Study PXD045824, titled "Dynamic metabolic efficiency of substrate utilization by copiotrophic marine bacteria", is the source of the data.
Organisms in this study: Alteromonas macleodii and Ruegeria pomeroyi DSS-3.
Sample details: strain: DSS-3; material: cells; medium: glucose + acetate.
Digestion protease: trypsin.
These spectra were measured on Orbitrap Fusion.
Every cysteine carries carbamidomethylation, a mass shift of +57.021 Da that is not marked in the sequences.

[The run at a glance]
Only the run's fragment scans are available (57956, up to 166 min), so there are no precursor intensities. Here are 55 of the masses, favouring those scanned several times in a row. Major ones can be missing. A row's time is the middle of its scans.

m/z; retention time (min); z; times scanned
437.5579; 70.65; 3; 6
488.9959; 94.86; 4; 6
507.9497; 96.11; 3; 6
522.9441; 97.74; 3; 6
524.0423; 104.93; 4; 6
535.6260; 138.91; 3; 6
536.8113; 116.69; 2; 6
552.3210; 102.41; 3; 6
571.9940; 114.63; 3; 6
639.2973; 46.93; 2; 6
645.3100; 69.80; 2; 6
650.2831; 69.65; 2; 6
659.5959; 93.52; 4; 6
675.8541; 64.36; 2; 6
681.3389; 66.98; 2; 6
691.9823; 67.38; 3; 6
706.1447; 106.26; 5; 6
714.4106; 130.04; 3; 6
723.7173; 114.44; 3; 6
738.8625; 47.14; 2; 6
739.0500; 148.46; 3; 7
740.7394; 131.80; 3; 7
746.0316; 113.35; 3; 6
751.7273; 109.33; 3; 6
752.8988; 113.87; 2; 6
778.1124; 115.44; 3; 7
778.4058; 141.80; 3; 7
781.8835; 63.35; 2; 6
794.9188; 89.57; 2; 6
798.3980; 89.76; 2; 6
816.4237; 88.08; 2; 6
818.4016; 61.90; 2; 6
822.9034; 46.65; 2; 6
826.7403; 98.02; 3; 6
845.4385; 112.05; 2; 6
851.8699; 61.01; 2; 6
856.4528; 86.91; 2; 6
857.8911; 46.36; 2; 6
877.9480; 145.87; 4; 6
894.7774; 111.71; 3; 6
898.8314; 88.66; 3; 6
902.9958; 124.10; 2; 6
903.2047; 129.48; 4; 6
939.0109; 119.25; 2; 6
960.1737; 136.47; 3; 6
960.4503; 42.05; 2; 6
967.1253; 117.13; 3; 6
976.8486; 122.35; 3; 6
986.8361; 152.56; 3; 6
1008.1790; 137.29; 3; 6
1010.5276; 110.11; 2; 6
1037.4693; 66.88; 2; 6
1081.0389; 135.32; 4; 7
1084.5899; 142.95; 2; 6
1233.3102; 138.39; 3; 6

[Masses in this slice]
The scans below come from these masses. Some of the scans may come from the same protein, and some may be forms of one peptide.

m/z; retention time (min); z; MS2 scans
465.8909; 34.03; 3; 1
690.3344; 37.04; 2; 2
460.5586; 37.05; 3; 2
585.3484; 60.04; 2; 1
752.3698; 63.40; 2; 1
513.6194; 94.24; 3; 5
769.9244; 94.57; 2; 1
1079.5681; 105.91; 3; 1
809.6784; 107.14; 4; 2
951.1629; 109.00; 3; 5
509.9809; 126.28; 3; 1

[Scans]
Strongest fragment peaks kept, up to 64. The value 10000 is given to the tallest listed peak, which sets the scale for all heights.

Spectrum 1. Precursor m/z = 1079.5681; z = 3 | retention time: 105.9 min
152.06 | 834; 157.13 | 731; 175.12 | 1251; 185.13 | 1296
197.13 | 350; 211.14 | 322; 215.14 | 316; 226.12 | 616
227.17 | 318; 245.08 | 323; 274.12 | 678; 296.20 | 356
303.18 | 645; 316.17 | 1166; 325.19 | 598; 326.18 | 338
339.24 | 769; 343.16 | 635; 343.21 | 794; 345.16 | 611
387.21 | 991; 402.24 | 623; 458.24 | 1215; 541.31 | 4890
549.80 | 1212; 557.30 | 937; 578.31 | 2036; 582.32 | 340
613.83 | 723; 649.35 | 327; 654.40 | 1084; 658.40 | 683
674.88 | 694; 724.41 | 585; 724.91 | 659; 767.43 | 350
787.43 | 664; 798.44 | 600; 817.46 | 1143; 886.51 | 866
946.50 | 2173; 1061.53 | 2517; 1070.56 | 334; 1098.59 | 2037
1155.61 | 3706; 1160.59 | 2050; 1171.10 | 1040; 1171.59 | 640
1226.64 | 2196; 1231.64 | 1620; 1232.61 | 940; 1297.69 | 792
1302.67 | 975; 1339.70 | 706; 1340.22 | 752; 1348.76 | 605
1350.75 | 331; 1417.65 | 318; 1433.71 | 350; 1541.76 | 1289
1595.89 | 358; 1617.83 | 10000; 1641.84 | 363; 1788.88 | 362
Candidates:
1. LTVGADPLKPQVEVFVDEAAGPDVEQKVQR with an M+2 precursor	0.80
2. LTVGADPLKPQ(+0.98)VEVFVDEAAGPDVEQKVQR with an M+1 precursor	0.20
What each peak is, assuming the first: y1 (175.12); b2-H2O (197.13); b2 (215.14); internal-AGP (226.12); b3-H2O (296.20); y2 (303.18); internal-PQV (325.19); internal-PLK (339.24); internal-VGAD (343.16); y3 (402.24); y9^2 (549.80); b6 (557.30); y10^2 (578.31); y11^2 (613.83); y12^2 (649.35); y5 (658.40); b13^2 (674.88); b14^2 (724.41); b8 (767.43); y6 (787.43); y7 (886.51); y9 (1098.59); y10 (1155.61); y11 (1226.64); y12 (1297.69); y24^2 (1339.70); b13 (1348.76); y14 (1541.76)

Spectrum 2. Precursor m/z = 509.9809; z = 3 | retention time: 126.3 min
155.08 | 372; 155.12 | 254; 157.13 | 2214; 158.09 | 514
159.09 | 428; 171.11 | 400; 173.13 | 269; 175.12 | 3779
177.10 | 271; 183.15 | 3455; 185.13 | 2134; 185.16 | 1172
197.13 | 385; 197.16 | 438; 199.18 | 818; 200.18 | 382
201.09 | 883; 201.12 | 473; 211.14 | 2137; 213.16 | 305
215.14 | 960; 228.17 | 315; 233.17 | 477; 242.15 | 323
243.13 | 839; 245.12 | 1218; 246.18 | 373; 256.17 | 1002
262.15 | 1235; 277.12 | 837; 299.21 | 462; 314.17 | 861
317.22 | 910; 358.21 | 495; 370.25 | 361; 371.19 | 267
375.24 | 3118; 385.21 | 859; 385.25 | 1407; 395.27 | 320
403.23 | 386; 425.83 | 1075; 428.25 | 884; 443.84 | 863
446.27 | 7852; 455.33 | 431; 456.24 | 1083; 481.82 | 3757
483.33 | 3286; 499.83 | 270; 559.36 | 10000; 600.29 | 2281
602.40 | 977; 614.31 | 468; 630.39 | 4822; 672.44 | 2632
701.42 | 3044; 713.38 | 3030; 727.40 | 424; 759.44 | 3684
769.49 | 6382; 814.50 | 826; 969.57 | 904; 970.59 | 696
Candidates:
1. KVAALFEPLLALSR	0.99
What each peak is: internal-AL-CO (157.13); y1-NH3 (158.09); internal-VA (171.11); internal-LS-CO (173.13); y1 (175.12); internal-AL (185.13); a2 (200.18); internal-LS (201.12); b2-NH3 (211.14); b2 (228.17); b5-H2O^2 (233.17); internal-VAA (242.15); y2-NH3 (245.12); internal-AAL (256.17); y2 (262.15); internal-FE (277.12); b3 (299.21); y3-NH3 (358.21); b4 (370.25); y3 (375.24); y7^2 (385.25); internal-PLLA (395.27); internal-AALF (403.23); y4 (446.27); a5 (455.33); b5 (483.33); y5 (559.36); a6 (602.40); b6 (630.39); y6 (672.44); b7 (759.44); y7 (769.49); b9 (969.57)
Further peaks fit a co-eluting peptide: VKGDAEILAAIEAVK, charge 3, m/z 509.63; its peaks: y2 (246.18); y3 (317.22); b6 (600.29); y7 (701.42); b7 (713.38); y8 (814.50)

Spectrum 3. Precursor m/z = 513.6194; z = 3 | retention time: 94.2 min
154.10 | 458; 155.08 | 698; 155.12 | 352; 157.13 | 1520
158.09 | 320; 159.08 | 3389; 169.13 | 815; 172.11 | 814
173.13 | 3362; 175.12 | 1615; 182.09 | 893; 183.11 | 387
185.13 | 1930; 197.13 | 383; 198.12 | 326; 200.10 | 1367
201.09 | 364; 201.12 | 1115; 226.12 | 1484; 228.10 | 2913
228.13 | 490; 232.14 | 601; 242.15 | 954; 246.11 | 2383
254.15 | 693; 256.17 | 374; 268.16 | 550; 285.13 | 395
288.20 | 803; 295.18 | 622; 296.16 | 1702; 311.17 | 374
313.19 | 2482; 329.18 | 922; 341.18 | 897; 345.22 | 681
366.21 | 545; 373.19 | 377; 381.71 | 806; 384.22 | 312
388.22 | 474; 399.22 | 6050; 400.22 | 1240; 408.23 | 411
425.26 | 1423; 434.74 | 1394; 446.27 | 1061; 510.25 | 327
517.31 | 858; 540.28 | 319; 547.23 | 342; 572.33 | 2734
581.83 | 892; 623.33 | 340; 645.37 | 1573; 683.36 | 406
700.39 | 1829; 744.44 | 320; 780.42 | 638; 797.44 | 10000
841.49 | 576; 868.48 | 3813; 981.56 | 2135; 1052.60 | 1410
Candidates:
1. SASLQALAPQFHLR	0.99
What each peak is: internal-AL-CO (157.13); y1-NH3 (158.09); b2 (159.08); internal-QA-CO (172.11); internal-SL-CO (173.13); y1 (175.12); internal-SL-H2O (183.11); internal-AL (185.13); internal-PQ-CO (198.12); internal-QA (200.10); internal-SL (201.12); internal-PQ (226.12); b3-H2O (228.10); internal-LQ (242.15); b3 (246.11); internal-ALA (256.17); internal-FH (285.13); y2 (288.20); internal-SLQ-H2O (311.17); internal-LQA (313.19); internal-SLQ (329.18); b4-H2O (341.18); internal-PQF (373.19); internal-QALA (384.22); y6^2 (399.22); internal-ASLQ (400.22); y3-NH3 (408.23); y3 (425.26); y7^2 (434.74); internal-PQFH (510.25); b6-H2O (540.28); y4 (572.33); internal-PQFHL (623.33); y5-NH3 (683.36); y5 (700.39); y6-NH3 (780.42); y6 (797.44); y7 (868.48); y8 (981.56); y9 (1052.60)

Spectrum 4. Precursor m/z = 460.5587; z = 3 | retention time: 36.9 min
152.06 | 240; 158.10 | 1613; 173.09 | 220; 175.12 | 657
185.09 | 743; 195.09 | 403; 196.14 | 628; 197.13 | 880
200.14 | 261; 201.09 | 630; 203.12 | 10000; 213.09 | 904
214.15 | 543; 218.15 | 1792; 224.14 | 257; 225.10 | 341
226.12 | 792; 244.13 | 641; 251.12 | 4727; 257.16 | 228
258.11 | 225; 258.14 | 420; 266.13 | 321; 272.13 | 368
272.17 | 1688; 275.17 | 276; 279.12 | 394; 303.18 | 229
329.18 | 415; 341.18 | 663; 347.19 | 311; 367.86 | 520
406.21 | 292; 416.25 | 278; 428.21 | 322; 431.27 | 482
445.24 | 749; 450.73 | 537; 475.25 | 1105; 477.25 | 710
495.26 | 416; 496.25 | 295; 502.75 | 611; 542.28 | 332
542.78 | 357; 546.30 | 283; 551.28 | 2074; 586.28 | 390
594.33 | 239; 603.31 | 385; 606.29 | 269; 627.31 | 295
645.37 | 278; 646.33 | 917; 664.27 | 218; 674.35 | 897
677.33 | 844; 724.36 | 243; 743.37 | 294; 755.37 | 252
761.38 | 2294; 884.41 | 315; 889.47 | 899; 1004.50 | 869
Candidates:
1. FMPDKSAQGAEAK	0.99
What each peak is: y2-H2O (200.14); y2 (218.15); a2 (251.12); internal-GAE (258.11); internal-AEA (272.13); b2 (279.12); y3-H2O (329.18); internal-PDK (341.18); y3 (347.19); y11^3 (367.86); internal-PDKS (428.21); y9^2 (445.24); y5 (475.25); y10^2 (502.75); y11-H2O^2 (542.28); y11-H2O^2 13C (542.78); y11^2 (551.28); y6-NH3 (586.28); y6 (603.31); internal-PDKSAQ (627.31); y7 (674.35); y8-H2O (743.37); y8 (761.38); y9 (889.47); y10 (1004.50)
Further peaks fit a co-eluting peptide: GHAPQELVDQRK, charge 3, m/z 459.91; its peaks: b2 (195.09); b3 (266.13); y3 (431.27); y4 (546.30); y5 (645.37)

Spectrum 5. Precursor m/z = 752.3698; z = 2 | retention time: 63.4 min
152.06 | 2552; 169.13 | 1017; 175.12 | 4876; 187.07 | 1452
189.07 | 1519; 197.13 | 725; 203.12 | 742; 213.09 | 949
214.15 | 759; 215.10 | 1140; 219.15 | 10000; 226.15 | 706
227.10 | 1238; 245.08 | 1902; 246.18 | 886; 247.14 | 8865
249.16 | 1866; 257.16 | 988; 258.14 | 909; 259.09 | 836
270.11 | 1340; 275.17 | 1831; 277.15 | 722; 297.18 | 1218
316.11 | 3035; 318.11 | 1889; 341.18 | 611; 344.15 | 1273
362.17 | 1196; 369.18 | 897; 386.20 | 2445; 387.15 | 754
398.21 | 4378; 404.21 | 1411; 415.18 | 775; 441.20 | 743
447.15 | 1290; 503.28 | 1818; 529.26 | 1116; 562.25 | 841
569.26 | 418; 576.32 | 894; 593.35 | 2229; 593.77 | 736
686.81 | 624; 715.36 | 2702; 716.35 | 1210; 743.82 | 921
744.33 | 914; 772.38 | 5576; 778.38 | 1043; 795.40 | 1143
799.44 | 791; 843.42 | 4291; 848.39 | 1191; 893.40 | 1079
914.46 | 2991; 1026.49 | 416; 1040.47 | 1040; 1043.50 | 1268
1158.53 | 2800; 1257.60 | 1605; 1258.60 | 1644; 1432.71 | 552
Candidates:
1. VFVDEAAGPDVEQK	0.99
What each peak is: internal-PD (213.09); internal-VD (215.10); a2 (219.15); internal-DE (245.08); b2 (247.14); y2-H2O (257.16); y2-NH3 (258.14); internal-GPD (270.11); y2 (275.17); internal-DEA (316.11); internal-VDE (344.15); internal-FVD (362.17); internal-GPDV (369.18); y3-H2O (386.20); internal-DEAA (387.15); y3 (404.21); internal-VDEA (415.18); internal-PDVE (441.20); y4 (503.28); internal-PDVEQ (569.26); y6 (715.36); y7 (772.38); y8 (843.42); y9 (914.46); y10 (1043.50); y11 (1158.53); y12 (1257.60); y12 13C (1258.60)

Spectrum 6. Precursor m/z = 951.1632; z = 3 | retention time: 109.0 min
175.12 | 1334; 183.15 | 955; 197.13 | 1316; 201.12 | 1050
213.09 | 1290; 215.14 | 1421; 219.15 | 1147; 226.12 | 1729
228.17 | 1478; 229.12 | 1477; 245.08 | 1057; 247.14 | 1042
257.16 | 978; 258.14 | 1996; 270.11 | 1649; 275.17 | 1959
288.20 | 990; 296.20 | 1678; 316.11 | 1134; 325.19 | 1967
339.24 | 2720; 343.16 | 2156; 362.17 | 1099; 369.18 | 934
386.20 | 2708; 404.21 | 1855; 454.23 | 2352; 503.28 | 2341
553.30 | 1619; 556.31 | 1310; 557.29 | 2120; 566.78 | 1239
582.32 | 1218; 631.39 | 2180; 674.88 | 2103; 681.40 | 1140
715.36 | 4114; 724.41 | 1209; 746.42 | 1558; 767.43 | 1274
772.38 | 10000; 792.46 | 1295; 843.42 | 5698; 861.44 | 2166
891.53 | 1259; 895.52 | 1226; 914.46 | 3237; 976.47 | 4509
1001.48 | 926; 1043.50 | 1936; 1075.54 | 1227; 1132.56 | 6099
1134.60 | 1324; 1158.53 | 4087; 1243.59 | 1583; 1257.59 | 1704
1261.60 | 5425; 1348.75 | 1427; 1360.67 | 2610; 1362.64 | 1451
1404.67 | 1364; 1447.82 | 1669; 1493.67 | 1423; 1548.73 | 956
Relative to scan 5, the neutral mass is about 1347.74 Da heavier. Recurring here: that scan's y4, y6, y7, y8, y9, y10, y11 and y12.
Candidates:
1. LTVGADPLKPQVEVFVDEAAGPDVEQK	0.99
What each peak is: b2-H2O (197.13); internal-TV (201.12); internal-DP (213.09); b2 (215.14); internal-VF-CO (219.15); internal-PQ (226.12); internal-VE (229.12); internal-DE (245.08); internal-VF (247.14); y2-H2O (257.16); y2-NH3 (258.14); internal-GPD (270.11); y2 (275.17); b3-H2O (296.20); internal-DEA (316.11); internal-PQV (325.19); internal-PLK (339.24); internal-VGAD (343.16); internal-FVD (362.17); internal-GPDV (369.18); y3-H2O (386.20); y3 (404.21); y4 (503.28); internal-PQVEV (553.30); b6 (557.29); b13^2 (674.88); y6 (715.36); b14^2 (724.41); b8 (767.43); y7 (772.38); y8 (843.42); b9 (895.52); y9 (914.46); y10 (1043.50); y11 (1158.53); y12 (1257.59); b13 (1348.75); y13 (1404.67); b14 (1447.82)
Further peaks fit a co-eluting peptide: VKVNDGPFEGFDGMVEGVDDDSQKLR, charge 3, m/z 951.78; its peaks: y1 (175.12); b2 (228.17); y2 (288.20); b5 (556.31); y5 (631.39); y6 (746.42); y7 (861.44); y8 (976.47); y9 (1075.54); y10 (1132.56); y11 (1261.60); y12 (1360.67); b13 (1362.64); b14 (1493.67); y14 (1548.73)

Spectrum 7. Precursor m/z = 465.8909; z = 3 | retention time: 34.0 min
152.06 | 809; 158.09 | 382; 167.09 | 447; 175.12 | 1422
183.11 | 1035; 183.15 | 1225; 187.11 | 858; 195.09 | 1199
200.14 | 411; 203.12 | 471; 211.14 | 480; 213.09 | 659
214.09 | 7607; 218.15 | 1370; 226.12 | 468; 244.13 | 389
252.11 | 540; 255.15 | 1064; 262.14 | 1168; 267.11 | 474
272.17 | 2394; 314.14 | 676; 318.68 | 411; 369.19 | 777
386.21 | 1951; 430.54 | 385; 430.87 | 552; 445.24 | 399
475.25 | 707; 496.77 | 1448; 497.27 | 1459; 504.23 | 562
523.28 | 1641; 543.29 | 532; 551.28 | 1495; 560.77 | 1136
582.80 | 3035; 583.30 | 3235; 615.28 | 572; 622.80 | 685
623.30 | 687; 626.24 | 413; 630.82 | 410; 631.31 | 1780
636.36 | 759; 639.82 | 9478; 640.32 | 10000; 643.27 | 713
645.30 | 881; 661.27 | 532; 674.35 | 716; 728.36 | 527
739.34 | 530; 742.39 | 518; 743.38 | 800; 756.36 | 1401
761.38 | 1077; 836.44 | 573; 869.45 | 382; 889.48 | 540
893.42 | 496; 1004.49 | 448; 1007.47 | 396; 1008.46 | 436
Against scan 4, the neutral mass is about 16.00 Da heavier. Recurring here: that scan's y2, y5, y7, y8, y9, y9^2, y10 and y11^2.
Candidates:
1. FM(+15.99)PDKSAQGAEAK	0.90
What each peak is: y2-H2O (200.14); y2 (218.15); y9^2 (445.24); y5 (475.25); y11^2 (551.28); y7 (674.35); y8 (761.38); y9 (889.48); y10 (1004.49)
Further peaks fit a co-eluting peptide: INGDRAEIHNPR, charge 3, m/z 464.57; its peaks: y1 (175.12); y2 (272.17); y3 (386.21); y4 (523.28); y5 (636.36); b7 (756.36); y7 (836.44); b8 (869.45)

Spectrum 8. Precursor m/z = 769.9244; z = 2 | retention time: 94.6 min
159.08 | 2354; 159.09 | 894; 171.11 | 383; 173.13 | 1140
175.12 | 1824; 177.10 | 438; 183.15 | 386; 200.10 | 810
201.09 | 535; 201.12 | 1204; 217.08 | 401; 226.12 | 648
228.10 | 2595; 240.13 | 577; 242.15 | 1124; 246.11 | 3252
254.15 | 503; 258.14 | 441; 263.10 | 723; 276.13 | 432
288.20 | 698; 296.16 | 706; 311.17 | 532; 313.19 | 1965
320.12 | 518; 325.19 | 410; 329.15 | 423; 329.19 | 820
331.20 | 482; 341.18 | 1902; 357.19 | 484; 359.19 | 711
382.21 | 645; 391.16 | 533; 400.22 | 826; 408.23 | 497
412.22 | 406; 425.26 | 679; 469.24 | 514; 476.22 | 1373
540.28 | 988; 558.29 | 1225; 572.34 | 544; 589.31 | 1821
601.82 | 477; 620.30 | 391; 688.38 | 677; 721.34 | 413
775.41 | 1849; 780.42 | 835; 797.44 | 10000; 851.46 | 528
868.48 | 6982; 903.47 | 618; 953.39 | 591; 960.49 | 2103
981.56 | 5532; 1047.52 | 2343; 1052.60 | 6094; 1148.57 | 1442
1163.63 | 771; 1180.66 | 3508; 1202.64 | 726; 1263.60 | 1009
Same neutral mass as scan 3, in a different charge state and at about the same time. Shared peaks include scan 3's b3, y1, y2, y3, y6, y7, y8 and y9.
Candidates:
1. SASLQALAPQFHLR	0.99
What each peak is: b2 (159.08); internal-SL-CO (173.13); y1 (175.12); internal-QA (200.10); internal-SL (201.12); internal-PQ (226.12); b3-H2O (228.10); internal-LQ (242.15); b3 (246.11); internal-QF (276.13); y2 (288.20); internal-LQA (313.19); a4 (331.20); b4-H2O (341.18); b4 (359.19); internal-ASLQ (400.22); y3-NH3 (408.23); y3 (425.26); b5-H2O (469.24); b6-H2O (540.28); b6 (558.29); y6-NH3 (780.42); y6 (797.44); y7-NH3 (851.46); y7 (868.48); y8 (981.56); y9 (1052.60); y10-NH3 (1163.63); y10 (1180.66)

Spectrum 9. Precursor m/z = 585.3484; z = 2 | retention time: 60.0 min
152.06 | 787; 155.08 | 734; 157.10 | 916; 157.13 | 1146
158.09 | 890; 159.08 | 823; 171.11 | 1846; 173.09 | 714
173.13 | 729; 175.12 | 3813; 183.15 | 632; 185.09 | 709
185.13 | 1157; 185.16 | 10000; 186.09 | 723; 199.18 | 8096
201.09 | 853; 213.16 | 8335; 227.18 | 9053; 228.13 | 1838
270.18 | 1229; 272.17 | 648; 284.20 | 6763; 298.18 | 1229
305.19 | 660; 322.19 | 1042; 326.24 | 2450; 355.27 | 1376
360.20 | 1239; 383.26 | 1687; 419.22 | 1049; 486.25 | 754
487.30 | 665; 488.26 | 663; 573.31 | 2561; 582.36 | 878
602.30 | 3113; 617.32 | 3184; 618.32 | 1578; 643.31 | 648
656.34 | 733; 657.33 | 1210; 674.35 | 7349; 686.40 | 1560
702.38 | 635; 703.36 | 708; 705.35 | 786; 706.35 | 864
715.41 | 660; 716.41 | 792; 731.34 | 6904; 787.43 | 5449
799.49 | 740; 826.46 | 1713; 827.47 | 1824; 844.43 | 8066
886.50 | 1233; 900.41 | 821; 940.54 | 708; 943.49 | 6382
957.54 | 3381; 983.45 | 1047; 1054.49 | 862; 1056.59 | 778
Candidates:
1. IVAVLGPTNTGK	0.99
What each peak is: a2 (185.16); b2 (213.16); internal-VAV (270.18); b3 (284.20); y3 (305.19); a4 (355.27); b4 (383.26); y4 (419.22); y6 (617.32); y7-H2O (656.34); y7-NH3 (657.33); y7 (674.35); y8 (787.43); y9 (886.50); y10 (957.54)
Further peaks fit a co-eluting peptide: LLVIENQGGAR, charge 2, m/z 585.33; its peaks: y1 (175.12); b2 (227.18); b3 (326.24); y4 (360.20); y5 (488.26); y6 (602.30); y7 (731.34); y8 (844.43); y9 (943.49)

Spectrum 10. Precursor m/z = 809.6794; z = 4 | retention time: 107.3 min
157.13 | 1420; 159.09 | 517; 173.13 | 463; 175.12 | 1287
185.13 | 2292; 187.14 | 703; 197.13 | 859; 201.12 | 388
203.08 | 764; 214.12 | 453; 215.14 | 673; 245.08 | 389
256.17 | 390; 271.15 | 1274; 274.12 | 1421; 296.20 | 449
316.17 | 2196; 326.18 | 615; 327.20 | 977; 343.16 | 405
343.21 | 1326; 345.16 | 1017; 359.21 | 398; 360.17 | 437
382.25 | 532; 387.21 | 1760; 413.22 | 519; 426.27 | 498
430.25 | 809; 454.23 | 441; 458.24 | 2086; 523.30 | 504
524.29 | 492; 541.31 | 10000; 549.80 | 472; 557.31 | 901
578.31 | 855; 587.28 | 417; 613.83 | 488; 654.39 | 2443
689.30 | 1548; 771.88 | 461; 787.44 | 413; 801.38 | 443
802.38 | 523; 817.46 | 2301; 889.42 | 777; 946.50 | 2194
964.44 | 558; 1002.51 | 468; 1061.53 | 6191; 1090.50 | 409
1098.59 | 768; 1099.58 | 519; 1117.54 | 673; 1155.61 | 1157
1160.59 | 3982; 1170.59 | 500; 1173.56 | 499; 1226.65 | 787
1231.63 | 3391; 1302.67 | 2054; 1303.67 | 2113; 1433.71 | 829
Candidates:
1. LTVGADPLKPQVEVFVDEAAGPDVEQKVQR with an M+1 precursor	0.60
2. something else	0.40
What each peak is: y1 (175.12); a2 (187.14); b2-H2O (197.13); b2 (215.14); b3-H2O (296.20); y9^2 (549.80); y10^2 (578.31); y11^2 (613.83); y6 (787.44); y9 (1098.59); y10 (1155.61); y21^2 (1170.59); y11 (1226.65)

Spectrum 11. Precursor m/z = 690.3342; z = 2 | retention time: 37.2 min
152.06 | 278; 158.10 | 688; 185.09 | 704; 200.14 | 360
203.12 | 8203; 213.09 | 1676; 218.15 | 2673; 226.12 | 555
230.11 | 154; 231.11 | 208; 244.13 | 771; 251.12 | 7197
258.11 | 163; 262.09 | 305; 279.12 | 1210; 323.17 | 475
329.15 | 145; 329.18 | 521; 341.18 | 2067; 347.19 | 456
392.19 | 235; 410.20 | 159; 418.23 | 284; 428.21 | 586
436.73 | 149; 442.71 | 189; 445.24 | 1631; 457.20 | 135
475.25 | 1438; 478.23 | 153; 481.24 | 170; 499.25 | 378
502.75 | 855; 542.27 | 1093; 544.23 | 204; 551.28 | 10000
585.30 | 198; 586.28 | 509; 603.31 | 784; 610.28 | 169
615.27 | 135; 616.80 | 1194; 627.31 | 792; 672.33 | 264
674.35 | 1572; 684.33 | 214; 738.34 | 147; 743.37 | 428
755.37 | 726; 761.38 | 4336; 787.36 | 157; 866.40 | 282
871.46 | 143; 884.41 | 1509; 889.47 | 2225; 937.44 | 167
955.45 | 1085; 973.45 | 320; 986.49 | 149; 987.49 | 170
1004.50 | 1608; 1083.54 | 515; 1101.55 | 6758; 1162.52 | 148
Same neutral mass as scan 4, in a different charge state and at about the same time. Shared peaks include that scan's y6, y7, y8, y9, y9^2, y10, y10^2 and y11^2.
Candidates:
1. FMPDKSAQGAEAK	0.99
What each peak is: internal-PD-CO (185.09); y2-H2O (200.14); internal-PD (213.09); y2 (218.15); internal-DK (244.13); a2 (251.12); internal-GAE (258.11); b2 (279.12); internal-GAEA (329.15); y3-H2O (329.18); internal-PDK (341.18); y3 (347.19); y4 (418.23); internal-PDKS (428.21); y9-NH3^2 (436.73); y9^2 (445.24); y5 (475.25); internal-PDKSA (499.25); y10^2 (502.75); y11-H2O^2 (542.27); y11^2 (551.28); y6-H2O (585.30); y6-NH3 (586.28); y6 (603.31); y12^2 (616.80); internal-PDKSAQ (627.31); y7 (674.35); y8-H2O (743.37); y8 (761.38); y9-H2O (871.46); y9 (889.47); y10-H2O (986.49); y10-H2O 13C (987.49); y10 (1004.50); y11-H2O (1083.54); y11 (1101.55); b11 (1162.52)

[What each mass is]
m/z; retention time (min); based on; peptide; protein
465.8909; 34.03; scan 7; FM(+15.99)PDKSAQGAEAK; Helicase, putative (Q5LTJ7)
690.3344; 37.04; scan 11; FMPDKSAQGAEAK; Helicase, putative (Q5LTJ7)
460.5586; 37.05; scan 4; FMPDKSAQGAEAK; Helicase, putative (Q5LTJ7)
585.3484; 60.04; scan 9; IVAVLGPTNTGK; Helicase, putative (Q5LTJ7)
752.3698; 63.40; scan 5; VFVDEAAGPDVEQK; Helicase, putative (Q5LTJ7)
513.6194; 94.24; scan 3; SASLQALAPQFHLR; Helicase, putative (Q5LTJ7)
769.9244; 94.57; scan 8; SASLQALAPQFHLR; Helicase, putative (Q5LTJ7)
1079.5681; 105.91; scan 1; LTVGADPLKPQVEVFVDEAAGPDVEQKVQR with an M+2 precursor (uncertain); Helicase, putative (Q5LTJ7)
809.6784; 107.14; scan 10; LTVGADPLKPQVEVFVDEAAGPDVEQKVQR with an M+1 precursor (uncertain); Helicase, putative (Q5LTJ7), if the peptide is right
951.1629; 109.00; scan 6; LTVGADPLKPQVEVFVDEAAGPDVEQK; Helicase, putative (Q5LTJ7)
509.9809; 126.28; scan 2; KVAALFEPLLALSR; Helicase, putative (Q5LTJ7)

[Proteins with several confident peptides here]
- Scans 1, 2, 3, 4, 5, 6, 7, 8, 9 and 11: 7 peptides of Helicase, putative (SPO1417, Q5LTJ7). These scans cover residues 7-18, 509-521, 525-538, 568-597 and 606-619 of its 959 residues. Scan 10 may belong here too.